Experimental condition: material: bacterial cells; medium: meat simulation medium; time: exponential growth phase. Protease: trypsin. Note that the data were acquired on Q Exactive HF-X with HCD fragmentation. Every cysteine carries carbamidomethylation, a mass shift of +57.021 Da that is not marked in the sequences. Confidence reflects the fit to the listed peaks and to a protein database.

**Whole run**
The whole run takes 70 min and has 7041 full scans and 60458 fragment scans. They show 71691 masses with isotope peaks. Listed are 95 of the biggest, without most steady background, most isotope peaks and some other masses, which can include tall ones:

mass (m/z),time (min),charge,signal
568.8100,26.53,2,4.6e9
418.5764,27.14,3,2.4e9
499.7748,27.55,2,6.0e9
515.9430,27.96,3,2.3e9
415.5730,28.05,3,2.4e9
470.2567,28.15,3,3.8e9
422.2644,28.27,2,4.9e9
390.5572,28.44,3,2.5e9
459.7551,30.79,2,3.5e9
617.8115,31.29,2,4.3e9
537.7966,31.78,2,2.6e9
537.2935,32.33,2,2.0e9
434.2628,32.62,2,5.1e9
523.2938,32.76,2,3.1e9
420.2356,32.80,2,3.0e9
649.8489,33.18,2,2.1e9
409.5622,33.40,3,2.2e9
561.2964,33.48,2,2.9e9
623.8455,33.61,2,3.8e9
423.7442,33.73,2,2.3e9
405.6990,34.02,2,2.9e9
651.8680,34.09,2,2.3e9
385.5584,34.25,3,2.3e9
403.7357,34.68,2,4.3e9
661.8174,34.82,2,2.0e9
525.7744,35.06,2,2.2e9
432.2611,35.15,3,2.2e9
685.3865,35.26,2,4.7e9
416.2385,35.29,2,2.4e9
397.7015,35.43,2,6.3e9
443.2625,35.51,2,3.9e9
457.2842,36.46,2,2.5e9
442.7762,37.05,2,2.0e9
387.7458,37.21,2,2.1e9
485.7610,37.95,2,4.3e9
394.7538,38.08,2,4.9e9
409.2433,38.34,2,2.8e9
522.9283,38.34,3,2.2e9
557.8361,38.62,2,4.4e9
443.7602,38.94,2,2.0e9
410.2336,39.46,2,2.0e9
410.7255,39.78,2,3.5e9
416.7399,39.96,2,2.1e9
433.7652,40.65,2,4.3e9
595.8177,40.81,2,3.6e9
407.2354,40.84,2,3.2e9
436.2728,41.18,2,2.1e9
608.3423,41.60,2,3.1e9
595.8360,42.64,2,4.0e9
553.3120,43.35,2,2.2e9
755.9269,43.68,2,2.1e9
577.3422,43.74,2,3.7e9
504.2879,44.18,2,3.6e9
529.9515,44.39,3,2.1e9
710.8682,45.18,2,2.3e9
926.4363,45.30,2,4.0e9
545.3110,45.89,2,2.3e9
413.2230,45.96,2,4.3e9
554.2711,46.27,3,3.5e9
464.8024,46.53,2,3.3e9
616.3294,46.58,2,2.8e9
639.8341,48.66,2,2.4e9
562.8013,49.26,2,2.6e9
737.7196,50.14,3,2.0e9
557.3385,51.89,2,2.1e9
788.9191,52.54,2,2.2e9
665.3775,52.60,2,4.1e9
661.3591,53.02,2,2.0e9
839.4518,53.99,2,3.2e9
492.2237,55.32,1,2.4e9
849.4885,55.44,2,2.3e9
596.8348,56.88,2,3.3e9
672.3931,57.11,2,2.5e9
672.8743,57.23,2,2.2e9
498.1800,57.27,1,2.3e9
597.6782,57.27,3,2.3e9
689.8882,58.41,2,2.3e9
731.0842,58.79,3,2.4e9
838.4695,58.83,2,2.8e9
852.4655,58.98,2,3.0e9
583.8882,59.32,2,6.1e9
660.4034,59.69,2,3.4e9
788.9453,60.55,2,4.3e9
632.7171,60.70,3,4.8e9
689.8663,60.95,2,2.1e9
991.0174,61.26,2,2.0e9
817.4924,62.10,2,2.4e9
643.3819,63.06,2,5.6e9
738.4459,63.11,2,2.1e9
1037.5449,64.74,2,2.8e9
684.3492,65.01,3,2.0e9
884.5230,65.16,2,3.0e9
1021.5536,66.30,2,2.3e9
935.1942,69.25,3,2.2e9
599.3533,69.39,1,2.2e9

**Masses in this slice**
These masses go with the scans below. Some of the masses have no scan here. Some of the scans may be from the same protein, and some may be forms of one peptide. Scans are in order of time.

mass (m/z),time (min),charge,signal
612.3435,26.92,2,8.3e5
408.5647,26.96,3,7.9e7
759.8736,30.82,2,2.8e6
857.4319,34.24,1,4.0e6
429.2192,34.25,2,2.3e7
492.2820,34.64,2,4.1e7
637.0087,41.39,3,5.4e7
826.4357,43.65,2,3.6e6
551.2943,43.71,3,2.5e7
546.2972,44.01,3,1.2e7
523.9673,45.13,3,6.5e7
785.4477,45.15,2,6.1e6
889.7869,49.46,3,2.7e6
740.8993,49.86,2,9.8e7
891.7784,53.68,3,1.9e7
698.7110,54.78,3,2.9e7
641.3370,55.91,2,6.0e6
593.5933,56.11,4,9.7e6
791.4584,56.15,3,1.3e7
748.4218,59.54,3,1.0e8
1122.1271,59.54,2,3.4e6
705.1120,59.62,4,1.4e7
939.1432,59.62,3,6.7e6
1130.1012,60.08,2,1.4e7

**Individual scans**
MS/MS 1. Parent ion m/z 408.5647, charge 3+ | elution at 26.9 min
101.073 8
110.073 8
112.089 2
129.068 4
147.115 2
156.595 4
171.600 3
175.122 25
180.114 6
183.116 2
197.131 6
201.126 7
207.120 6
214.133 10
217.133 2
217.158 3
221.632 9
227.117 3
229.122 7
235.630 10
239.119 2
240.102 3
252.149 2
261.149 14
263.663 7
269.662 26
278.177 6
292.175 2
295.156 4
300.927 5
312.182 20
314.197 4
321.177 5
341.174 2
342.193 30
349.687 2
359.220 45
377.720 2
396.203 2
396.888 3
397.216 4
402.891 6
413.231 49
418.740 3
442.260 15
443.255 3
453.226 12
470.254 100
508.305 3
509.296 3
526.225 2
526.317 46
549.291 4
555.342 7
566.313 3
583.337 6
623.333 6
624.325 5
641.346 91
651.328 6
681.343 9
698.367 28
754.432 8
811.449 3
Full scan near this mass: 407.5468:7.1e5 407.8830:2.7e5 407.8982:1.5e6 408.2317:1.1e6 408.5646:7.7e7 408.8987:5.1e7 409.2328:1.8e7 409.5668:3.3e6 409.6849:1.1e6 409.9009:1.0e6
Assignment: RGQQIDLTHR
How sure: very high, 99%
Next best: none
Source protein: Transcriptional regulatory protein WalR (walR, A0A1D2KJT5)
Assignments:
101.073 8 imm. Q
110.073 8 imm. H
112.089 2 imm. R-NH3
129.068 4 none
147.115 2 none
156.595 4 y2²⁺
171.600 3 b3²⁺
175.122 25 y1
180.114 6 none
183.116 2 none
197.131 6 none
201.126 7 int ID-CO
207.120 6 y3²⁺
214.133 10 b2
217.133 2 none
217.158 3 none
221.632 9 none
227.117 3 b4-NH3²⁺
229.122 7 int ID
235.630 10 b4²⁺
239.119 2 int TH
240.102 3 none
252.149 2 none
261.149 14 none
263.663 7 y4²⁺
269.662 26 none
278.177 6 none
292.175 2 b5²⁺
295.156 4 y2-NH3
300.927 5 none
312.182 20 y2
314.197 4 a3
321.177 5 y5²⁺
341.174 2 b6-NH3²⁺
342.193 30 b3
349.687 2 b6²⁺
359.220 45 none
377.720 2 y6²⁺
396.203 2 y3-NH3
396.888 3 none
397.216 4 none
402.891 6 p-NH3³⁺
413.231 49 y3
418.740 3 none
442.260 15 a4
443.255 3 int IDLT
453.226 12 b4-NH3
470.254 100 b4
508.305 3 y4-H2O
509.296 3 none
526.225 2 none
526.317 46 y4
549.291 4 none
555.342 7 a5
566.313 3 b5-NH3
583.337 6 b5
623.333 6 y5-H2O
624.325 5 y5-NH3
641.346 91 y5
651.328 6 none
681.343 9 b6-NH3
698.367 28 b6
754.432 8 y6
811.449 3 b7

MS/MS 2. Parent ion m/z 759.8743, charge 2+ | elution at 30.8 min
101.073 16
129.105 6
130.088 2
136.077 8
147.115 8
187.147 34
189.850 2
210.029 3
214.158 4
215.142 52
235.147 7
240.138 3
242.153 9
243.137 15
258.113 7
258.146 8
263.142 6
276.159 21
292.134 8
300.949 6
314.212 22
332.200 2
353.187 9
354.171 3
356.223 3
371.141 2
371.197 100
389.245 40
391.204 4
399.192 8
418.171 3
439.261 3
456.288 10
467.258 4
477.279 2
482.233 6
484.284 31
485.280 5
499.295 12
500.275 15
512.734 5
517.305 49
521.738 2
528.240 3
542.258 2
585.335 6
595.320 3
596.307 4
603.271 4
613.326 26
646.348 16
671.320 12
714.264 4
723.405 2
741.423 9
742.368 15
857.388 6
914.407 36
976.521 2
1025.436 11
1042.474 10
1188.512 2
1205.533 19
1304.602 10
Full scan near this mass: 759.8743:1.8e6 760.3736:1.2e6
Assignment: TIVYQGDAGN[-17.0265]GQNAK
How sure: low, 45%
Next best: TIVYQGDAGNGQ[-17.0265]NAK (very low, 20%); TIVYQGDAGNGQN[-17.0265]AK (very low, 5%)
The site of the modification is ambiguous.
Source protein: Beta-hydroxyacid dehydrogenase (Acts on 3-hydroxypropionate with NADP) (ohaC, A0A1D2LZN7), if the peptide is right
Assignments, assuming the first:
101.073 16 imm. Q
129.105 6 y1-H2O
130.088 2 y1-NH3
136.077 8 imm. Y
147.115 8 y1
187.147 34 a2
189.850 2 none
210.029 3 none
214.158 4 none
215.142 52 b2
235.147 7 none
240.138 3 none
242.153 9 none
243.137 15 none
258.113 7 none
258.146 8 none
263.142 6 none
276.159 21 none
292.134 8 none
300.949 6 none
314.212 22 b3
332.200 2 y3
353.187 9 none
354.171 3 none
356.223 3 none
371.141 2 none
371.197 100 none
389.245 40 none
391.204 4 int VYQ
399.192 8 none
418.171 3 none
439.261 3 none
456.288 10 none
467.258 4 none
477.279 2 b4
482.233 6 none
484.284 31 none
485.280 5 none
499.295 12 none
500.275 15 none
512.734 5 y11-H2O²⁺
517.305 49 none
521.738 2 y11²⁺
528.240 3 none
542.258 2 none
585.335 6 none
595.320 3 none
596.307 4 none
603.271 4 y12²⁺
613.326 26 none
646.348 16 none
671.320 12 y7
714.264 4 none
723.405 2 none
741.423 9 none
742.368 15 none
857.388 6 y9
914.407 36 y10
976.521 2 none
1025.436 11 y11-NH3
1042.474 10 y11
1188.512 2 y12-NH3
1205.533 19 y12
1304.602 10 y13

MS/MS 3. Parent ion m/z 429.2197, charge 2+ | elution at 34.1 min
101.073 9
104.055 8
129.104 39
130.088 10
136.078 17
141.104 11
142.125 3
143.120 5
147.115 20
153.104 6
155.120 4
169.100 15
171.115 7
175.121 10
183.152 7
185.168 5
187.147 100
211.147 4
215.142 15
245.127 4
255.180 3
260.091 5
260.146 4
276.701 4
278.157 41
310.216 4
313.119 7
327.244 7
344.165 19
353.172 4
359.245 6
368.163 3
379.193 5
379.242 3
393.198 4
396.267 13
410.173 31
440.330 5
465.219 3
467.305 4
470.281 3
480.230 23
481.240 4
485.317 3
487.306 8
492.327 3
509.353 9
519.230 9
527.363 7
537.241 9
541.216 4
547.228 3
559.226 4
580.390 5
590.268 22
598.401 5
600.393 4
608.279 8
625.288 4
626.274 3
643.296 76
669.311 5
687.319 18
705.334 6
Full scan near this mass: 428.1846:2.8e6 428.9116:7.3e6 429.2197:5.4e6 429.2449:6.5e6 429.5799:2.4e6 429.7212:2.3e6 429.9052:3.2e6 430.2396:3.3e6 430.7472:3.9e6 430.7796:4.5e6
Assignment: TLYSMSR
How sure: very high, 98%
Next best: none
Source protein: Putative leucine permease (BTBSAS_220019, A0A2X0S0A2)
Assignments:
101.073 9 none
104.055 8 imm. M
129.104 39 none
130.088 10 none
136.078 17 imm. Y
141.104 11 none
142.125 3 none
143.120 5 none
147.115 20 none
153.104 6 none
155.120 4 none
169.100 15 none
171.115 7 none
175.121 10 y1
183.152 7 none
185.168 5 none
187.147 100 a2
211.147 4 none
215.142 15 b2
245.127 4 y2-NH3
255.180 3 none
260.091 5 none
260.146 4 none
276.701 4 none
278.157 41 none
310.216 4 none
313.119 7 none
327.244 7 none
344.165 19 none
353.172 4 none
359.245 6 none
368.163 3 none
379.193 5 none
379.242 3 none
393.198 4 y3
396.267 13 none
410.173 31 none
440.330 5 none
465.219 3 none
467.305 4 none
470.281 3 none
480.230 23 y4
481.240 4 none
485.317 3 none
487.306 8 none
492.327 3 none
509.353 9 none
519.230 9 none
527.363 7 none
537.241 9 none
541.216 4 none
547.228 3 none
559.226 4 none
580.390 5 none
590.268 22 none
598.401 5 none
600.393 4 none
608.279 8 none
625.288 4 y5-H2O
626.274 3 y5-NH3
643.296 76 y5
669.311 5 none
687.319 18 none
705.334 6 none

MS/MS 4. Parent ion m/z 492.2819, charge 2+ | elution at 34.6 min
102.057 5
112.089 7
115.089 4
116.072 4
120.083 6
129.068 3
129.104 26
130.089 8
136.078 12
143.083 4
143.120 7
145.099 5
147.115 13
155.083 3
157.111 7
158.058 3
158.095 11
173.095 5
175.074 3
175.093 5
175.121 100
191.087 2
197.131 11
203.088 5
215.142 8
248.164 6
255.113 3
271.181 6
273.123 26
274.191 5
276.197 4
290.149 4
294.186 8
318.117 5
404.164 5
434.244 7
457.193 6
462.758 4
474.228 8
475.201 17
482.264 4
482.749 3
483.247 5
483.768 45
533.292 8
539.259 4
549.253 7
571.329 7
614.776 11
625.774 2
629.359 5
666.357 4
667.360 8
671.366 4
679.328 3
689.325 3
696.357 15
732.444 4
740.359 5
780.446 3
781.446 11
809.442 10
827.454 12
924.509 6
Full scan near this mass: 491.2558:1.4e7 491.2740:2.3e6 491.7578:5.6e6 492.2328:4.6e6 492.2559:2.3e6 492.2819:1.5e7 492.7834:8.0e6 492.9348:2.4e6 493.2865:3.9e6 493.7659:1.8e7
Assignment: RGVGYYLR
How sure: very high, 99%
Next best: none
Source protein: Transcriptional regulatory protein WalR (walR, A0A1D2KJT5)
Assignments:
102.057 5 none
112.089 7 imm. R-NH3
115.089 4 none
116.072 4 none
120.083 6 none
129.068 3 none
129.104 26 none
130.089 8 none
136.078 12 imm. Y
143.083 4 none
143.120 7 none
145.099 5 none
147.115 13 none
155.083 3 none
157.111 7 y1-H2O
158.058 3 none
158.095 11 y1-NH3
173.095 5 none
175.074 3 none
175.093 5 none
175.121 100 y1
191.087 2 none
197.131 11 none
203.088 5 none
215.142 8 none
248.164 6 none
255.113 3 none
271.181 6 y2-NH3
273.123 26 none
274.191 5 none
276.197 4 none
290.149 4 none
294.186 8 none
318.117 5 none
404.164 5 none
434.244 7 y3-NH3
457.193 6 none
462.758 4 none
474.228 8 none
475.201 17 none
482.264 4 none
482.749 3 none
483.247 5 none
483.768 45 p-NH3²⁺
533.292 8 b5
539.259 4 none
549.253 7 none
571.329 7 none
614.776 11 none
625.774 2 none
629.359 5 none
666.357 4 none
667.360 8 none
671.366 4 y5
679.328 3 b6-NH3
689.325 3 none
696.357 15 b6
732.444 4 none
740.359 5 none
780.446 3 none
781.446 11 a7
809.442 10 b7
827.454 12 y7
924.509 6 none

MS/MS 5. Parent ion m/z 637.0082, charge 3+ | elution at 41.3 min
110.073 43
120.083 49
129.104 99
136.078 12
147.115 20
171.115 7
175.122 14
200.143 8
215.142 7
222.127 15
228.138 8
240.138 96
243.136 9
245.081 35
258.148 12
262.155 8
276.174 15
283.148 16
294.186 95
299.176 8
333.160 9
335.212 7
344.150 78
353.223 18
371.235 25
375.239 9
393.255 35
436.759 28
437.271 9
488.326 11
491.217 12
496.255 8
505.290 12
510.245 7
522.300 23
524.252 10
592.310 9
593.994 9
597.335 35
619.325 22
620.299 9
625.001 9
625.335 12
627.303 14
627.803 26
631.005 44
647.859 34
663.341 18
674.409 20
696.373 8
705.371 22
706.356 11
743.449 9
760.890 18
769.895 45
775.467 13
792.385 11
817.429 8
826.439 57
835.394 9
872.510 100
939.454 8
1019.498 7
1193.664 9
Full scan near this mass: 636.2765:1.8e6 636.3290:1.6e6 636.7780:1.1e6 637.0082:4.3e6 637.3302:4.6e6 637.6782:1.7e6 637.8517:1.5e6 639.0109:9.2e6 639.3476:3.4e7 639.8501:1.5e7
Assignment: EKIEDTPSHPTWLVTR
How sure: very high, 99%
Next best: none
Source protein: Transcriptional regulatory protein WalR (walR, A0A1D2KJT5)
Assignments:
110.073 43 imm. H
120.083 49 none
129.104 99 none
136.078 12 none
147.115 20 none
171.115 7 none
175.122 14 y1
200.143 8 none
215.142 7 int IE-CO
222.127 15 none
228.138 8 none
240.138 96 b2-H2O
243.136 9 int IE
245.081 35 int ED
258.148 12 b2
262.155 8 none
276.174 15 y2
283.148 16 none
294.186 95 none
299.176 8 none
333.160 9 none
335.212 7 none
344.150 78 none
353.223 18 b3-H2O
371.235 25 b3
375.239 9 y3
393.255 35 none
436.759 28 y7²⁺
437.271 9 none
488.326 11 y4
491.217 12 none
496.255 8 none
505.290 12 y8²⁺
510.245 7 b9-H2O²⁺
522.300 23 none
524.252 10 none
592.310 9 none
593.994 9 y15³⁺
597.335 35 y10²⁺
619.325 22 none
620.299 9 none
625.001 9 none
625.335 12 none
627.303 14 none
627.803 26 none
631.005 44 p-H2O³⁺
647.859 34 y11²⁺
663.341 18 none
674.409 20 y5
696.373 8 y12-H2O²⁺
705.371 22 y12²⁺
706.356 11 none
743.449 9 none
760.890 18 y13-H2O²⁺
769.895 45 y13²⁺
775.467 13 none
792.385 11 none
817.429 8 b14²⁺
826.439 57 y14²⁺
835.394 9 none
872.510 100 y7
939.454 8 none
1019.498 7 b9-H2O
1193.664 9 y10
Likely co-fragmented peptide: QGFFEATGDTAK [z=2] - y1 147.12, b3 333.16, y7 663.34, y8 792.39, y9 939.45

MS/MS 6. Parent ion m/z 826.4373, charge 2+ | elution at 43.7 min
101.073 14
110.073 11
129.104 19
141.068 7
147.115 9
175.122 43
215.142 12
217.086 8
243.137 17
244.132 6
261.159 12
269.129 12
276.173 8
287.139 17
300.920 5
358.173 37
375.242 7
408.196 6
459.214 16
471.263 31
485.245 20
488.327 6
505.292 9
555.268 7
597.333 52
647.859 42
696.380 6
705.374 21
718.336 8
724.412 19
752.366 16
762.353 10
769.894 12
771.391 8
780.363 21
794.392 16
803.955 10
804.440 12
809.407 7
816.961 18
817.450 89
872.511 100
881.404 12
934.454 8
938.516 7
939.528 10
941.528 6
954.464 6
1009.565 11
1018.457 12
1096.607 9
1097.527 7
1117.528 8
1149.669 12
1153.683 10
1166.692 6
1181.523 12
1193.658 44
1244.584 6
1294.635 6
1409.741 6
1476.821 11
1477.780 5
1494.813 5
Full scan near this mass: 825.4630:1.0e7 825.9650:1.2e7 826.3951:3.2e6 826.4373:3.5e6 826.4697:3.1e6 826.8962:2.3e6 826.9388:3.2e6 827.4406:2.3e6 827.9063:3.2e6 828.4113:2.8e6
Compared with scan 5, this peptide measures about 257.14 Da lighter. Shared peaks include scan 5's y4, y7, y8²⁺, y10, y10²⁺, y11²⁺, y12²⁺ and y13²⁺.
Assignment: IEDTPSHPTWLVTR
How sure: very high, 99%
Next best: none
Source protein: Transcriptional regulatory protein WalR (walR, A0A1D2KJT5)
Assignments:
101.073 14 none
110.073 11 imm. H
129.104 19 none
141.068 7 none
147.115 9 none
175.122 43 y1
215.142 12 a2
217.086 8 int DT
243.137 17 b2
244.132 6 none
261.159 12 none
269.129 12 none
276.173 8 y2
287.139 17 none
300.920 5 none
358.173 37 none
375.242 7 y3
408.196 6 none
459.214 16 b4
471.263 31 none
485.245 20 none
488.327 6 y4
505.292 9 y8²⁺
555.268 7 none
597.333 52 y10²⁺
647.859 42 y11²⁺
696.380 6 none
705.374 21 y12²⁺
718.336 8 none
724.412 19 none
752.366 16 a7
762.353 10 b7-H2O
769.894 12 y13²⁺
771.391 8 none
780.363 21 b7
794.392 16 none
803.955 10 none
804.440 12 none
809.407 7 none
816.961 18 none
817.450 89 none
872.511 100 y7
881.404 12 none
934.454 8 none
938.516 7 none
939.528 10 none
941.528 6 none
954.464 6 none
1009.565 11 y8
1018.457 12 none
1096.607 9 y9
1097.527 7 none
1117.528 8 none
1149.669 12 none
1153.683 10 none
1166.692 6 none
1181.523 12 none
1193.658 44 y10
1244.584 6 none
1294.635 6 none
1409.741 6 y12
1476.821 11 none
1477.780 5 none
1494.813 5 none

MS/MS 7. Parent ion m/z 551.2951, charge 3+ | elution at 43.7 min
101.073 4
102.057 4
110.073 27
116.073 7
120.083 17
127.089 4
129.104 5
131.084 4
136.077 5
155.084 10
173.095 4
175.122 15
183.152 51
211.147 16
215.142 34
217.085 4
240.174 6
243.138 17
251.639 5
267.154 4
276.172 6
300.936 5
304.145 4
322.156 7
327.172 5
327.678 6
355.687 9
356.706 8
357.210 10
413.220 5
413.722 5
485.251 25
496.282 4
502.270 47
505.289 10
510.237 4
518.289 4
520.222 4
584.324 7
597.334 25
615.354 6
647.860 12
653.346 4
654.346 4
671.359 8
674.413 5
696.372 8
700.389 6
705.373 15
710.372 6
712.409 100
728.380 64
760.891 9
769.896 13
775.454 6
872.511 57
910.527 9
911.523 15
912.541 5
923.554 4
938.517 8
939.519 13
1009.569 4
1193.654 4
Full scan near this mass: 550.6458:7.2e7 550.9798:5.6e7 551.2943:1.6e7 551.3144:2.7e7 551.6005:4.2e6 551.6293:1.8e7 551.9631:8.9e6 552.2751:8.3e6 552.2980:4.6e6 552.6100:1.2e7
Same neutral mass as scan 6, at another charge and at about the same time. Shared peaks include that scan's y7, y8, y8²⁺, y10, y10²⁺, y11²⁺, y12²⁺ and y13²⁺.
Assignment: IEDTPSHPTWLVTR
How sure: very high, 99%
Next best: none
Source protein: Transcriptional regulatory protein WalR (walR, A0A1D2KJT5)
Assignments:
101.073 4 none
102.057 4 imm. E
110.073 27 imm. H
116.073 7 none
120.083 17 none
127.089 4 none
129.104 5 none
131.084 4 none
136.077 5 none
155.084 10 none
173.095 4 none
175.122 15 y1
183.152 51 none
211.147 16 none
215.142 34 a2
217.085 4 none
240.174 6 none
243.138 17 b2
251.639 5 none
267.154 4 none
276.172 6 y2
300.936 5 none
304.145 4 int PSH-H2O
322.156 7 int PSH
327.172 5 none
327.678 6 none
355.687 9 none
356.706 8 none
357.210 10 none
413.220 5 none
413.722 5 none
485.251 25 none
496.282 4 y8-H2O²⁺
502.270 47 none
505.289 10 y8²⁺
510.237 4 none
518.289 4 none
520.222 4 none
584.324 7 none
597.334 25 y10²⁺
615.354 6 none
647.860 12 y11²⁺
653.346 4 none
654.346 4 none
671.359 8 none
674.413 5 y5
696.372 8 y12-H2O²⁺
700.389 6 none
705.373 15 y12²⁺
710.372 6 none
712.409 100 none
728.380 64 none
760.891 9 y13-H2O²⁺
769.896 13 y13²⁺
775.454 6 y6
872.511 57 y7
910.527 9 none
911.523 15 none
912.541 5 none
923.554 4 none
938.517 8 none
939.519 13 none
1009.569 4 y8
1193.654 4 y10
Likely co-fragmented peptide: RAGAEVSGPIPLPTER [z=3] - b5 485.25, y4 502.27, b6 584.32, y5 615.35, b7 671.36, y6 712.41, b8 728.38, b10 938.52

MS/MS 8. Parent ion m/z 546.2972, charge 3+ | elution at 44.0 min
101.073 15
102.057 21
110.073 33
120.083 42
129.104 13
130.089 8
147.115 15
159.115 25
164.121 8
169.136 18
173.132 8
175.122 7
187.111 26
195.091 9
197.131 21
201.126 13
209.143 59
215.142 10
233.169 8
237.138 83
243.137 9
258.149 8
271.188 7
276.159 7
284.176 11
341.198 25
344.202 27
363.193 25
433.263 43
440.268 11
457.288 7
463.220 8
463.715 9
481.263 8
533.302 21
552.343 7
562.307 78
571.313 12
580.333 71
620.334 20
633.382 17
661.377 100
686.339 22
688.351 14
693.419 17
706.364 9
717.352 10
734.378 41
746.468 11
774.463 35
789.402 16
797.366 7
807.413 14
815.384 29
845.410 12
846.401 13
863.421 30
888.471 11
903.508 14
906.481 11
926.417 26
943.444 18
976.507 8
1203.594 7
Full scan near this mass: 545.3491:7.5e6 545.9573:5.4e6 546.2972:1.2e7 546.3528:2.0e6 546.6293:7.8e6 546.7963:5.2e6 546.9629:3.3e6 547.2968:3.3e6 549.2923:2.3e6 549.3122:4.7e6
Assignment: RLYEVLENSGLSEK
How sure: very high, 99%
Next best: none
Source protein: Beta-hydroxyacid dehydrogenase (Acts on 3-hydroxypropionate with NADP) (ohaC, A0A1D2LZN7)
Assignments:
101.073 15 none
102.057 21 imm. E
110.073 33 none
120.083 42 none
129.104 13 y1-H2O
130.089 8 y1-NH3
147.115 15 y1
159.115 25 none
164.121 8 none
169.136 18 none
173.132 8 none
175.122 7 none
187.111 26 none
195.091 9 none
197.131 21 none
201.126 13 none
209.143 59 none
215.142 10 none
233.169 8 none
237.138 83 none
243.137 9 none
258.149 8 y2-H2O
271.188 7 none
276.159 7 y2
284.176 11 none
341.198 25 none
344.202 27 none
363.193 25 y3
433.263 43 b3
440.268 11 none
457.288 7 none
463.220 8 none
463.715 9 none
481.263 8 none
533.302 21 y5
552.343 7 none
562.307 78 b4
571.313 12 none
580.333 71 none
620.334 20 y6
633.382 17 a5
661.377 100 b5
686.339 22 none
688.351 14 none
693.419 17 none
706.364 9 none
717.352 10 y7-NH3
734.378 41 y7
746.468 11 a6
774.463 35 b6
789.402 16 none
797.366 7 none
807.413 14 none
815.384 29 none
845.410 12 y8-H2O
846.401 13 y8-NH3
863.421 30 y8
888.471 11 none
903.508 14 b7
906.481 11 none
926.417 26 none
943.444 18 none
976.507 8 y9
1203.594 7 none
Likely co-fragmented peptide: HVPVFIQEDMVGHK [z=3] - b2 237.14, y2 284.18, y3 341.20, y4 440.27, y5 571.31, b5 580.33, y6 686.34, b6 693.42, y7 815.38, y8 943.44, y10 1203.59

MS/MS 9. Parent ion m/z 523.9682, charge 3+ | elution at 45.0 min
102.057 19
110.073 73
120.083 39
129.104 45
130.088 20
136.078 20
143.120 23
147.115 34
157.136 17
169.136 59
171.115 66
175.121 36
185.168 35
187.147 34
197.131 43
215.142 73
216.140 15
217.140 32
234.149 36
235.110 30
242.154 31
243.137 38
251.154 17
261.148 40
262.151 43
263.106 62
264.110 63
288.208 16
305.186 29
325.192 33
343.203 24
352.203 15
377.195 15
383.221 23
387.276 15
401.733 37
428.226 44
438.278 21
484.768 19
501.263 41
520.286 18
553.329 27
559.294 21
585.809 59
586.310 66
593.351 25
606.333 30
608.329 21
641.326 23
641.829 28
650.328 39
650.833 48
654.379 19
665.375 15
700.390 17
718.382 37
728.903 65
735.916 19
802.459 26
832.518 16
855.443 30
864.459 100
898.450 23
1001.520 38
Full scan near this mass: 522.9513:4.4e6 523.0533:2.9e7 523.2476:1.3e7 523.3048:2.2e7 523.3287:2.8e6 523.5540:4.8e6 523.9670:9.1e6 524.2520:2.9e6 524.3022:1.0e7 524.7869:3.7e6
Assignment: IGALTIHPEAYVASK
How sure: very high, 99%
Next best: none
Source protein: Transcriptional regulatory protein WalR (walR, A0A1D2KJT5)
Assignments:
102.057 19 imm. E
110.073 73 imm. H
120.083 39 none
129.104 45 y1-H2O
130.088 20 y1-NH3
136.078 20 imm. Y
143.120 23 a2
147.115 34 y1
157.136 17 none
169.136 59 none
171.115 66 b2
175.121 36 none
185.168 35 none
187.147 34 none
197.131 43 none
215.142 73 none
216.140 15 y2-H2O
217.140 32 none
234.149 36 y2
235.110 30 none
242.154 31 b3
243.137 38 none
251.154 17 none
261.148 40 none
262.151 43 none
263.106 62 none
264.110 63 none
288.208 16 none
305.186 29 y3
325.192 33 none
343.203 24 int GALT
352.203 15 int TIH
377.195 15 none
383.221 23 none
387.276 15 none
401.733 37 none
428.226 44 none
438.278 21 b5-H2O
484.768 19 none
501.263 41 y9²⁺
520.286 18 none
553.329 27 none
559.294 21 none
585.809 59 none
586.310 66 none
593.351 25 none
606.333 30 none
608.329 21 y11²⁺
641.326 23 none
641.829 28 none
650.328 39 none
650.833 48 none
654.379 19 none
665.375 15 none
700.390 17 y13²⁺
718.382 37 none
728.903 65 y14²⁺
735.916 19 none
802.459 26 none
832.518 16 none
855.443 30 none
864.459 100 y8
898.450 23 none
1001.520 38 y9

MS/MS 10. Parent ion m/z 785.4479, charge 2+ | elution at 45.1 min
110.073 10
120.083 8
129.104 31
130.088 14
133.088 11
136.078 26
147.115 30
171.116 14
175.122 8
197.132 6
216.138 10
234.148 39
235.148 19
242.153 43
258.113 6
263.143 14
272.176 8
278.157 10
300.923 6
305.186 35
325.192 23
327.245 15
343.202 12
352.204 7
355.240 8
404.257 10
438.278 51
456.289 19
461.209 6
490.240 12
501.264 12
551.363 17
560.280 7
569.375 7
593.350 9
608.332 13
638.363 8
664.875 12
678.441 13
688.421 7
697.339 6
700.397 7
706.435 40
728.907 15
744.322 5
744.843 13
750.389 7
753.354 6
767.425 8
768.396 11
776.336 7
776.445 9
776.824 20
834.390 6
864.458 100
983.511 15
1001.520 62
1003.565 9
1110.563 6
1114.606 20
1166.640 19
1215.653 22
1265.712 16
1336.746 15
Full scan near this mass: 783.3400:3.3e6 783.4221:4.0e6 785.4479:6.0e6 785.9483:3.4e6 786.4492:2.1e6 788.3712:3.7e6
Same neutral mass as scan 9, in a different charge state and at about the same time. Shared peaks include scan 9's y2, y3, y8, y9, y9²⁺, y11²⁺, y13²⁺ and y14²⁺.
Assignment: IGALTIHPEAYVASK
How sure: very high, 99%
Next best: none
Source protein: Transcriptional regulatory protein WalR (walR, A0A1D2KJT5)
Assignments:
110.073 10 imm. H
120.083 8 none
129.104 31 y1-H2O
130.088 14 y1-NH3
133.088 11 none
136.078 26 imm. Y
147.115 30 y1
171.116 14 b2
175.122 8 none
197.132 6 none
216.138 10 y2-H2O
234.148 39 y2
235.148 19 int YV-CO
242.153 43 b3
258.113 6 none
263.143 14 int YV
272.176 8 none
278.157 10 none
300.923 6 none
305.186 35 y3
325.192 23 none
327.245 15 a4
343.202 12 int GALT
352.204 7 int TIH
355.240 8 b4
404.257 10 y4
438.278 51 b5-H2O
456.289 19 b5
461.209 6 int PEAY
490.240 12 none
501.264 12 y9²⁺
551.363 17 b6-H2O
560.280 7 int PEAYV
569.375 7 b6
593.350 9 none
608.332 13 y11²⁺
638.363 8 y6
664.875 12 y12²⁺
678.441 13 a7
688.421 7 b7-H2O
697.339 6 none
700.397 7 y13²⁺
706.435 40 b7
728.907 15 y14²⁺
744.322 5 none
744.843 13 none
750.389 7 none
753.354 6 none
767.425 8 none
768.396 11 none
776.336 7 none
776.445 9 p-H2O²⁺
776.824 20 none
834.390 6 none
864.458 100 y8
983.511 15 y9-H2O
1001.520 62 y9
1003.565 9 b10
1110.563 6 none
1114.606 20 y10
1166.640 19 b11
1215.653 22 y11
1265.712 16 b12
1336.746 15 b13

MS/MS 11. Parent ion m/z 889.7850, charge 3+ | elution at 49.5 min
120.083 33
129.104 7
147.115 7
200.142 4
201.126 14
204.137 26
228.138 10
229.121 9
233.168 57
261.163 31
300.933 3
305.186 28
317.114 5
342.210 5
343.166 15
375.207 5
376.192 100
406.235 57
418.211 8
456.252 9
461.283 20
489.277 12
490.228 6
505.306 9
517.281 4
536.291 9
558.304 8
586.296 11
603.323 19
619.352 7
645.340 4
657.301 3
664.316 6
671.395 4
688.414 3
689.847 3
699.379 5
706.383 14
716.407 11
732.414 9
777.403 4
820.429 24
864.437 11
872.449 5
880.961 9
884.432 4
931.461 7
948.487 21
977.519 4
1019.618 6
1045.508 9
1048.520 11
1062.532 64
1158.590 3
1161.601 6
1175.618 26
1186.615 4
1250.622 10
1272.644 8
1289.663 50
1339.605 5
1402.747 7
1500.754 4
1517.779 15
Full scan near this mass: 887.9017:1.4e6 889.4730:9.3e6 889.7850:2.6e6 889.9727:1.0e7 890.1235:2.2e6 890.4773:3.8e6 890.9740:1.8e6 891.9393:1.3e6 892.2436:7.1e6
Assignment: HVLDAPVSGGDIGAQN[+0.9840]GTLSIM[+15.9949]VGGER
How sure: high, 90%
Next best: none
Source protein: Beta-hydroxyacid dehydrogenase (Acts on 3-hydroxypropionate with NADP) (ohaC, A0A1D2LZN7)
Assignments:
120.083 33 none
129.104 7 none
147.115 7 none
200.142 4 none
201.126 14 none
204.137 26 none
228.138 10 none
229.121 9 none
233.168 57 none
261.163 31 none
300.933 3 none
305.186 28 none
317.114 5 none
342.210 5 none
343.166 15 none
375.207 5 none
376.192 100 none
406.235 57 none
418.211 8 y4
456.252 9 none
461.283 20 none
489.277 12 none
490.228 6 none
505.306 9 none
517.281 4 y5
536.291 9 b5
558.304 8 none
586.296 11 none
603.323 19 none
619.352 7 none
645.340 4 b14²⁺
657.301 3 none
664.316 6 y6
671.395 4 none
688.414 3 none
689.847 3 y13²⁺
699.379 5 none
706.383 14 none
716.407 11 none
732.414 9 b7
777.403 4 y7
820.429 24 none
864.437 11 y8
872.449 5 none
880.961 9 none
884.432 4 none
931.461 7 none
948.487 21 none
977.519 4 y9
1019.618 6 none
1045.508 9 none
1048.520 11 b11
1062.532 64 none
1158.590 3 none
1161.601 6 b12
1175.618 26 none
1186.615 4 y12-CH4SO
1250.622 10 y12
1272.644 8 none
1289.663 50 b14
1339.605 5 none
1402.747 7 none
1500.754 4 none
1517.779 15 none

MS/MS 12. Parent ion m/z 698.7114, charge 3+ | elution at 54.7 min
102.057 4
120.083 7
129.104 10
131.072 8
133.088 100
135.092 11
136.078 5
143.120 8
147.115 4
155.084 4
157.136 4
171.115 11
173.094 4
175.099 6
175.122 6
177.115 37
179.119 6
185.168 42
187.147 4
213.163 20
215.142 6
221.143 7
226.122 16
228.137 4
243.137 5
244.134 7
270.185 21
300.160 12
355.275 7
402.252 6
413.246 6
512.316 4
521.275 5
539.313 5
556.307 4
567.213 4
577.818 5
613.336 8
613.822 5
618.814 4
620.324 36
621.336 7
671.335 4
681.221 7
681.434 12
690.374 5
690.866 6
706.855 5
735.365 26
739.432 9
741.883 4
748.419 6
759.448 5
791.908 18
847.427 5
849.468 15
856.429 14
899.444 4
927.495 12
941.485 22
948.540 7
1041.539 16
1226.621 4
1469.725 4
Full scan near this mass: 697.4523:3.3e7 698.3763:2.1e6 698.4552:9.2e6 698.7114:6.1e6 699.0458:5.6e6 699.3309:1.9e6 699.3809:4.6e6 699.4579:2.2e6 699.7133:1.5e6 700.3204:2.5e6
Assignment: VLGLELGADDYVTKPFSNR
How sure: very high, 99%
Next best: none
Source protein: Transcriptional regulatory protein WalR (walR, A0A1D2KJT5)
Assignments:
102.057 4 imm. E
120.083 7 imm. F
129.104 10 none
131.072 8 none
133.088 100 none
135.092 11 none
136.078 5 imm. Y
143.120 8 int LG-CO
147.115 4 none
155.084 4 none
157.136 4 none
171.115 11 int LG
173.094 4 none
175.099 6 none
175.122 6 y1
177.115 37 none
179.119 6 none
185.168 42 a2
187.147 4 none
213.163 20 b2
215.142 6 int LE-CO
221.143 7 none
226.122 16 none
228.137 4 none
243.137 5 int LE
244.134 7 none
270.185 21 b3
300.160 12 int GLE
355.275 7 none
402.252 6 none
413.246 6 int LGLE
512.316 4 b5
521.275 5 none
539.313 5 none
556.307 4 y9²⁺
567.213 4 none
577.818 5 none
613.336 8 none
613.822 5 y10²⁺
618.814 4 none
620.324 36 y5
621.336 7 none
671.335 4 y11²⁺
681.221 7 none
681.434 12 none
690.374 5 none
690.866 6 none
706.855 5 y12²⁺
735.365 26 y13²⁺
739.432 9 none
741.883 4 none
748.419 6 y6
759.448 5 none
791.908 18 y14²⁺
847.427 5 y15-H2O²⁺
849.468 15 y7
856.429 14 y15²⁺
899.444 4 none
927.495 12 none
941.485 22 y17²⁺
948.540 7 y8
1041.539 16 none
1226.621 4 none
1469.725 4 y13

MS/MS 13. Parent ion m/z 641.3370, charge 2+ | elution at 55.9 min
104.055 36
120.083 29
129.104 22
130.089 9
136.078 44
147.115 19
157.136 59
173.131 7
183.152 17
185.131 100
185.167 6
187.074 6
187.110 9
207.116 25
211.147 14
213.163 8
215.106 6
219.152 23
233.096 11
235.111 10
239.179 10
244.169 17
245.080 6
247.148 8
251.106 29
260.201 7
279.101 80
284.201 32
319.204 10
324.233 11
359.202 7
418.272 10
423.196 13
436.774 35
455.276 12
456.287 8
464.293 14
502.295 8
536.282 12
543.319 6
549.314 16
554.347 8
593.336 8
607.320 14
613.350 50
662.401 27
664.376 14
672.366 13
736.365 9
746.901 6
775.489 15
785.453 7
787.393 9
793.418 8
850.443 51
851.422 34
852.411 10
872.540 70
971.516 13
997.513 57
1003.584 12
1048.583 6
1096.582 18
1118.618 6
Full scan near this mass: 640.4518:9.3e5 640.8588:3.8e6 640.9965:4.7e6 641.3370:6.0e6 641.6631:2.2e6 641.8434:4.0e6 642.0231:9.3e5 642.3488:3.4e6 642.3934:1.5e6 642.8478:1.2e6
Assignment: YDMPIIMVTAK
How sure: high, 90%
Next best: none
Source protein: Transcriptional regulatory protein WalR (walR, A0A1D2KJT5)
Assignments:
104.055 36 imm. M
120.083 29 none
129.104 22 y1-H2O
130.089 9 y1-NH3
136.078 44 imm. Y
147.115 19 y1
157.136 59 none
173.131 7 none
183.152 17 none
185.131 100 none
185.167 6 none
187.074 6 none
187.110 9 none
207.116 25 none
211.147 14 none
213.163 8 none
215.106 6 none
219.152 23 none
233.096 11 none
235.111 10 none
239.179 10 none
244.169 17 none
245.080 6 none
247.148 8 none
251.106 29 a2
260.201 7 none
279.101 80 b2
284.201 32 none
319.204 10 y3
324.233 11 int PII
359.202 7 none
418.272 10 y4
423.196 13 none
436.774 35 y8²⁺
455.276 12 int MPII
456.287 8 none
464.293 14 none
502.295 8 y9²⁺
536.282 12 none
543.319 6 none
549.314 16 y5
554.347 8 int PIIMV
593.336 8 none
607.320 14 none
613.350 50 none
662.401 27 y6
664.376 14 none
672.366 13 none
736.365 9 none
746.901 6 none
775.489 15 y7
785.453 7 none
787.393 9 none
793.418 8 none
850.443 51 none
851.422 34 none
852.411 10 none
872.540 70 y8
971.516 13 none
997.513 57 none
1003.584 12 y9
1048.583 6 none
1096.582 18 none
1118.618 6 y10
Likely co-fragmented peptide: ALVFGEAEGFIK [z=2] - b2 185.13, y2 260.20, b3 284.20, y4 464.29, y5 593.34, y6 664.38, y7 793.42, y8 850.44, y9 997.51, y10 1096.58

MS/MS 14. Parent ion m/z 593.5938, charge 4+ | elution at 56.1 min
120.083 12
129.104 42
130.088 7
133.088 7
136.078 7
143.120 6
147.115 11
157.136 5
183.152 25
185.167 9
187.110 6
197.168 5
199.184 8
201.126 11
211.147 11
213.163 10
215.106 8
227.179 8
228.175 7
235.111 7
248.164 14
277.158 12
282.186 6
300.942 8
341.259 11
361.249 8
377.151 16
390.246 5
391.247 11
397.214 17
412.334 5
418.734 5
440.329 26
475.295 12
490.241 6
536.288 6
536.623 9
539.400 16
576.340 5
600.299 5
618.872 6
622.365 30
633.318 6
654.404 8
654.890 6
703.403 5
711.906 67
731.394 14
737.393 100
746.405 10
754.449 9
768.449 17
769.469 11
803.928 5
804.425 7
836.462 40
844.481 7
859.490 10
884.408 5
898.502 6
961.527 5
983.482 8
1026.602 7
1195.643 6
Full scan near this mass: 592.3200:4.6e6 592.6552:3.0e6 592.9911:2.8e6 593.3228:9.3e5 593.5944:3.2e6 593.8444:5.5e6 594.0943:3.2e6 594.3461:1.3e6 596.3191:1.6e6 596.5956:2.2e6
Assignment: KVLVVDDEKPIADIVDFNLTK
How sure: very high, 99%
Next best: none
Source protein: Transcriptional regulatory protein WalR (walR, A0A1D2KJT5)
Assignments:
120.083 12 imm. F
129.104 42 y1-H2O
130.088 7 y1-NH3
133.088 7 none
136.078 7 none
143.120 6 none
147.115 11 y1
157.136 5 none
183.152 25 none
185.167 9 int VL-CO
187.110 6 int VD-CO
197.168 5 none
199.184 8 none
201.126 11 none
211.147 11 b2-NH3
213.163 10 int VL
215.106 8 int VD
227.179 8 none
228.175 7 b2
235.111 7 none
248.164 14 y2
277.158 12 none
282.186 6 int PIA
300.942 8 none
341.259 11 b3
361.249 8 y3
377.151 16 int DFN
390.246 5 none
391.247 11 none
397.214 17 int PIAD
412.334 5 a4
418.734 5 y7²⁺
440.329 26 b4
475.295 12 y4
490.241 6 none
536.288 6 none
536.623 9 none
539.400 16 b5
576.340 5 none
600.299 5 none
618.872 6 b11²⁺
622.365 30 y5
633.318 6 none
654.404 8 none
654.890 6 none
703.403 5 none
711.906 67 b13²⁺
731.394 14 none
737.393 100 y6
746.405 10 none
754.449 9 none
768.449 17 b14²⁺
769.469 11 none
803.928 5 none
804.425 7 none
836.462 40 y7
844.481 7 none
859.490 10 none
884.408 5 none
898.502 6 b8
961.527 5 none
983.482 8 none
1026.602 7 b9
1195.643 6 none

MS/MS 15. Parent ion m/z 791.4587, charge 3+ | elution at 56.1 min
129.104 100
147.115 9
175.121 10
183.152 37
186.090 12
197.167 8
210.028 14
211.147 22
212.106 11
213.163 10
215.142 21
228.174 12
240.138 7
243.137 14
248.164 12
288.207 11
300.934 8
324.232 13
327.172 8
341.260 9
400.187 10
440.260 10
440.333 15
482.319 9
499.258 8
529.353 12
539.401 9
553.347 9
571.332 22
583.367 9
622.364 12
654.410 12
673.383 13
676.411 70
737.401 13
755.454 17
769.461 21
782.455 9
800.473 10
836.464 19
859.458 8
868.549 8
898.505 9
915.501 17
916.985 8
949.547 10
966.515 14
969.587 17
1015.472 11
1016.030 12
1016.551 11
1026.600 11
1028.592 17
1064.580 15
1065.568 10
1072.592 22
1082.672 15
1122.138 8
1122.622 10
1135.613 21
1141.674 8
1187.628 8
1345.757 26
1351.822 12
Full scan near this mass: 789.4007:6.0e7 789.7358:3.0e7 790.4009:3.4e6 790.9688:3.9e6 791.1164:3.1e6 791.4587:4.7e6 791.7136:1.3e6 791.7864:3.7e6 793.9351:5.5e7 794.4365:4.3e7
Assignment: KVLVVDDEKPIADIVDFNLTK at M+1
How sure: very high, 99%
Next best: none
Source protein: Transcriptional regulatory protein WalR (walR, A0A1D2KJT5)
Assignments:
129.104 100 y1-H2O
147.115 9 y1
175.121 10 none
183.152 37 none
186.090 12 none
197.167 8 none
210.028 14 none
211.147 22 b2-NH3
212.106 11 none
213.163 10 none
215.142 21 none
228.174 12 b2
240.138 7 none
243.137 14 none
248.164 12 y2
288.207 11 none
300.934 8 none
324.232 13 b3-NH3
327.172 8 none
341.260 9 b3
400.187 10 none
440.260 10 none
440.333 15 b4
482.319 9 none
499.258 8 none
529.353 12 none
539.401 9 b5
553.347 9 none
571.332 22 none
583.367 9 none
622.364 12 y5
654.410 12 none
673.383 13 y12²⁺
676.411 70 none
737.401 13 y6
755.454 17 none
769.461 21 b7
782.455 9 none
800.473 10 none
836.464 19 y7
859.458 8 y15²⁺
868.549 8 none
898.505 9 b8
915.501 17 none
916.985 8 y16²⁺
949.547 10 y8
966.515 14 y17²⁺
969.587 17 none
1015.472 11 none
1016.030 12 none
1016.551 11 none
1026.600 11 b9
1028.592 17 none
1064.580 15 y9
1065.568 10 none
1072.592 22 y19²⁺
1082.672 15 none
1122.138 8 y20²⁺
1122.622 10 none
1135.613 21 y10
1141.674 8 none
1187.628 8 none
1345.757 26 y12
1351.822 12 none

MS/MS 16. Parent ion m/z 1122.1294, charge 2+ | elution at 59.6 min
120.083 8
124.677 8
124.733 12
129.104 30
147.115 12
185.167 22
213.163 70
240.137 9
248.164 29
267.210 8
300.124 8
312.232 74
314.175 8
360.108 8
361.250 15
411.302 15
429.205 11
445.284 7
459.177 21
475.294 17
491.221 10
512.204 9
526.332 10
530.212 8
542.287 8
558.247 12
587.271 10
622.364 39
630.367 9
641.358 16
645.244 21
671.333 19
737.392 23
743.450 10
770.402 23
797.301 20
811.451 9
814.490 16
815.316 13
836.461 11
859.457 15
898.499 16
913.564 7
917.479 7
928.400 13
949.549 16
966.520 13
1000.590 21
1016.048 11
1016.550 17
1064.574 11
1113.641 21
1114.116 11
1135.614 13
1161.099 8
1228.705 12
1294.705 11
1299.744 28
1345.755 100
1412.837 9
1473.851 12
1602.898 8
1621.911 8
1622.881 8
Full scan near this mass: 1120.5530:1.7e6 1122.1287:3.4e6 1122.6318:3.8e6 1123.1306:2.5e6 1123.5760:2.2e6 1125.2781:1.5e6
Compared with scan 14, the neutral mass is about 128.10 Da lighter. Recurring here: scan 14's y1, y2, y3, y4, y5, y6 and y7. Moved by the same mass: scan 14's b3 to 213.16 (b2 here), b4 to 312.23 (b3 here), b5 to 411.30 (b4 here), b8 to 770.40 (b7 here), b9 to 898.50 (b8 here).
Assignment: VLVVDDEKPIADIVDFNLTK
How sure: very high, 99%
Next best: none
Source protein: Transcriptional regulatory protein WalR (walR, A0A1D2KJT5)
Assignments:
120.083 8 imm. F
124.677 8 none
124.733 12 none
129.104 30 y1-H2O
147.115 12 y1
185.167 22 a2
213.163 70 b2
240.137 9 none
248.164 29 y2
267.210 8 none
300.124 8 none
312.232 74 b3
314.175 8 int VVD
360.108 8 int DDE
361.250 15 y3
411.302 15 b4
429.205 11 int VVDD
445.284 7 none
459.177 21 int VDDE
475.294 17 y4
491.221 10 none
512.204 9 none
526.332 10 b5
530.212 8 none
542.287 8 none
558.247 12 none
587.271 10 none
622.364 39 y5
630.367 9 none
641.358 16 b6
645.244 21 none
671.333 19 none
737.392 23 y6
743.450 10 none
770.402 23 b7
797.301 20 none
811.451 9 b15²⁺
814.490 16 none
815.316 13 none
836.461 11 y7
859.457 15 none
898.499 16 b8
913.564 7 none
917.479 7 none
928.400 13 none
949.549 16 y8
966.520 13 y17²⁺
1000.590 21 none
1016.048 11 y18²⁺
1016.550 17 y18²⁺ iso1
1064.574 11 y9
1113.641 21 none
1114.116 11 none
1135.614 13 y10
1161.099 8 none
1228.705 12 none
1294.705 11 b12
1299.744 28 none
1345.755 100 y12
1412.837 9 none
1473.851 12 y13
1602.898 8 y14
1621.911 8 none
1622.881 8 none

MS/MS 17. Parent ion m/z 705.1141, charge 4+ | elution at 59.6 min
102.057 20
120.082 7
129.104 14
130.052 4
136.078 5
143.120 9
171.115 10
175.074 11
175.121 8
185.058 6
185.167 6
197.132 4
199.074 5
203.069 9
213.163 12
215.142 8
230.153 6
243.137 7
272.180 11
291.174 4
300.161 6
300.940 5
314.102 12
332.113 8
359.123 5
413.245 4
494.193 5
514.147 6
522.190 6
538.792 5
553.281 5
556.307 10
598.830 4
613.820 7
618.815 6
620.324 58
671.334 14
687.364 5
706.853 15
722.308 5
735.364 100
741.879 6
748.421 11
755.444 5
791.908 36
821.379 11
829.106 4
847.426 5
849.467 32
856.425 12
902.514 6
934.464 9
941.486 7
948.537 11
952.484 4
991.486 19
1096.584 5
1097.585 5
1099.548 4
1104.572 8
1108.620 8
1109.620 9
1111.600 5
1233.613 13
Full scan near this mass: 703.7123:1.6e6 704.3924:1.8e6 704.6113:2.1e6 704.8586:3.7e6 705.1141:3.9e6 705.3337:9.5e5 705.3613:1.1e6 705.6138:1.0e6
Assignment: DSEFDKVLGLELGADDYVTKPFSNR at M+2
How sure: very high, 99%
Next best: none
Source protein: Transcriptional regulatory protein WalR (walR, A0A1D2KJT5)
Assignments:
102.057 20 imm. E
120.082 7 imm. F
129.104 14 none
130.052 4 none
136.078 5 imm. Y
143.120 9 int LG-CO
171.115 10 int LG
175.074 11 a2
175.121 8 y1
185.058 6 b2-H2O
185.167 6 int VL-CO
197.132 4 none
199.074 5 none
203.069 9 b2
213.163 12 int VL
215.142 8 int LE-CO
230.153 6 int TK
243.137 7 int LE
272.180 11 none
291.174 4 none
300.161 6 int GLE
300.940 5 none
314.102 12 b3-H2O
332.113 8 b3
359.123 5 int GADD
413.245 4 int LGLE
494.193 5 none
514.147 6 none
522.190 6 none
538.792 5 none
553.281 5 none
556.307 10 y9²⁺
598.830 4 none
613.820 7 y10²⁺
618.815 6 none
620.324 58 y5
671.334 14 y11²⁺
687.364 5 none
706.853 15 y12²⁺
722.308 5 b6
735.364 100 y13²⁺
741.879 6 none
748.421 11 y6
755.444 5 none
791.908 36 y14²⁺
821.379 11 b7
829.106 4 none
847.426 5 y15-H2O²⁺
849.467 32 y7
856.425 12 y15²⁺
902.514 6 none
934.464 9 b8
941.486 7 y17²⁺
948.537 11 y8
952.484 4 none
991.486 19 b9
1096.584 5 none
1097.585 5 none
1099.548 4 none
1104.572 8 b10
1108.620 8 none
1109.620 9 none
1111.600 5 y9
1233.613 13 b11

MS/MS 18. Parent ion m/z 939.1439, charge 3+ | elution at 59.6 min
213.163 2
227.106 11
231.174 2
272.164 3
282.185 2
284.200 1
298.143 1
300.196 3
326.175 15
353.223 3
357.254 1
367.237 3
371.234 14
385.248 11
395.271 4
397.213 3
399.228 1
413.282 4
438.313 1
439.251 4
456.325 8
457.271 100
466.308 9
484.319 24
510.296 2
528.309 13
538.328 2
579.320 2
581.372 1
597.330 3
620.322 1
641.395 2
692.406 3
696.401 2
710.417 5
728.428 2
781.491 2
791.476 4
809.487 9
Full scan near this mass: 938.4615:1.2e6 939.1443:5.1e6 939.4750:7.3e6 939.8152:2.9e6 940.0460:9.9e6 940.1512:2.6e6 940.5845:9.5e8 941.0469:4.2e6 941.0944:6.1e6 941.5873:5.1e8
Assignment: DSEFDKVLGLELGADDYVTKPFSNR
How sure: low, 60%
Next best: none
Source protein: Transcriptional regulatory protein WalR (walR, A0A1D2KJT5), if the peptide is right
Assignments:
213.163 2 none
227.106 11 none
231.174 2 none
272.164 3 none
282.185 2 none
284.200 1 none
298.143 1 none
300.196 3 none
326.175 15 none
353.223 3 none
357.254 1 none
367.237 3 none
371.234 14 none
385.248 11 none
395.271 4 none
397.213 3 none
399.228 1 none
413.282 4 none
438.313 1 none
439.251 4 none
456.325 8 none
457.271 100 none
466.308 9 none
484.319 24 none
510.296 2 none
528.309 13 none
538.328 2 none
579.320 2 none
581.372 1 none
597.330 3 none
620.322 1 y5
641.395 2 none
692.406 3 none
696.401 2 none
710.417 5 none
728.428 2 none
781.491 2 none
791.476 4 none
809.487 9 none

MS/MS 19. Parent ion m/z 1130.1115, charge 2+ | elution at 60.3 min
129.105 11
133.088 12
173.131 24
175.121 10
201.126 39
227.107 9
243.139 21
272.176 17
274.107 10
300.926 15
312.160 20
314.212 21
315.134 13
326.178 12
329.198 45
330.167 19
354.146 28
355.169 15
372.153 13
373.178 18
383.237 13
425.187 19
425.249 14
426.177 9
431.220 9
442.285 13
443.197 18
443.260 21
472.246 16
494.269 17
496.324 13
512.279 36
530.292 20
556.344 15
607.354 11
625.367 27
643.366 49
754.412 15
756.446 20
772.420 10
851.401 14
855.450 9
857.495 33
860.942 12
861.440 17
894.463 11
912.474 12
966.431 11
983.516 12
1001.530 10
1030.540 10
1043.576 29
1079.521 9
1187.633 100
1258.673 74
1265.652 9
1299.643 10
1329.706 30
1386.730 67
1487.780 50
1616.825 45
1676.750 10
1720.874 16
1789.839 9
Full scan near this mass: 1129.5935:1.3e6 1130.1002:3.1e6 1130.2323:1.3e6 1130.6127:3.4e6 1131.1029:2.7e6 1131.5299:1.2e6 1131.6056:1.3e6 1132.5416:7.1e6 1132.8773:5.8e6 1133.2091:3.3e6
Assignment: TVLESIETGAAGSWTLSNLGPR
How sure: high, 90%
Next best: none
Source protein: Beta-hydroxyacid dehydrogenase (Acts on 3-hydroxypropionate with NADP) (ohaC, A0A1D2LZN7)
Assignments:
129.105 11 none
133.088 12 none
173.131 24 a2
175.121 10 y1
201.126 39 b2
227.107 9 none
243.139 21 int LE
272.176 17 y2
274.107 10 none
300.926 15 none
312.160 20 none
314.212 21 b3
315.134 13 none
326.178 12 none
329.198 45 y3
330.167 19 none
354.146 28 none
355.169 15 none
372.153 13 none
373.178 18 none
383.237 13 none
425.187 19 none
425.249 14 b4-H2O
426.177 9 none
431.220 9 int SIET
442.285 13 y4
443.197 18 none
443.260 21 b4
472.246 16 none
494.269 17 none
496.324 13 none
512.279 36 b5-H2O
530.292 20 b5
556.344 15 none
607.354 11 none
625.367 27 b6-H2O
643.366 49 none
754.412 15 b7-H2O
756.446 20 y7
772.420 10 b7
851.401 14 none
855.450 9 b8-H2O
857.495 33 y8
860.942 12 none
861.440 17 none
894.463 11 none
912.474 12 b9-H2O
966.431 11 none
983.516 12 b10-H2O
1001.530 10 b10
1030.540 10 none
1043.576 29 y9
1079.521 9 none
1187.633 100 y11
1258.673 74 y12
1265.652 9 none
1299.643 10 none
1329.706 30 y13
1386.730 67 y14
1487.780 50 y15
1616.825 45 b16
1676.750 10 none
1720.874 16 none
1789.839 9 none

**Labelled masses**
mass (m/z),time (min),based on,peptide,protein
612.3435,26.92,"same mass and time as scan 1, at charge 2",RGQQIDLTHR,walR
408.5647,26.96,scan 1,RGQQIDLTHR,walR
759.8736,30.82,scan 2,TIVYQGDAGN[-17.0265]GQNAK (only a guess),"ohaC, if the peptide is right"
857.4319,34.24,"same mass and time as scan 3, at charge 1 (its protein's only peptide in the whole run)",TLYSMSR,Putative leucine permease (A0A2X0S0A2) (rests on one peptide)
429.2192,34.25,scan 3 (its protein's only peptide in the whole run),TLYSMSR,Putative leucine permease (A0A2X0S0A2) (rests on one peptide)
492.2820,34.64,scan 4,RGVGYYLR,walR
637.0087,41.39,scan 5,EKIEDTPSHPTWLVTR,walR
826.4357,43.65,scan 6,IEDTPSHPTWLVTR,walR
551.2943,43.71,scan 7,IEDTPSHPTWLVTR,walR
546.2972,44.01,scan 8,RLYEVLENSGLSEK,ohaC
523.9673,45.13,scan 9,IGALTIHPEAYVASK,walR
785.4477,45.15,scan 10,IGALTIHPEAYVASK,walR
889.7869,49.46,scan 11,HVLDAPVSGGDIGAQN[+0.9840]GTLSIM[+15.9949]VGGER,ohaC
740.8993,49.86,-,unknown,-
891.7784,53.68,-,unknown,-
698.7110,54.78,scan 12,VLGLELGADDYVTKPFSNR,walR
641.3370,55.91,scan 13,YDMPIIMVTAK,walR
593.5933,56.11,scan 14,KVLVVDDEKPIADIVDFNLTK,walR
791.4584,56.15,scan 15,KVLVVDDEKPIADIVDFNLTK at M+1,walR
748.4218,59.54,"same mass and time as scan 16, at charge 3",VLVVDDEKPIADIVDFNLTK,walR
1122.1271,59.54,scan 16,VLVVDDEKPIADIVDFNLTK,walR
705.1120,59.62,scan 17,DSEFDKVLGLELGADDYVTKPFSNR at M+2,walR
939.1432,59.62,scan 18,DSEFDKVLGLELGADDYVTKPFSNR (uncertain),"walR, if the peptide is right"
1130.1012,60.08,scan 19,TVLESIETGAAGSWTLSNLGPR,ohaC

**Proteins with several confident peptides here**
- Scans 1, 4, 5, 6, 7, 9, 10, 12, 13, 14, 15, 16 and 17: 10 peptides of Transcriptional regulatory protein WalR (walR, A0A1D2KJT5). These scans cover residues 5-25, 73-108, 138-162 and 208-231 of its 236 residues. Scan 18 may belong here too.
- Scans 8, 11 and 19: 3 peptides of Beta-hydroxyacid dehydrogenase (Acts on 3-hydroxypropionate with NADP) (ohaC, A0A1D2LZN7). These scans cover residues 115-141, 201-222 and 263-276 of its 289 residues. Scan 2 may belong here too.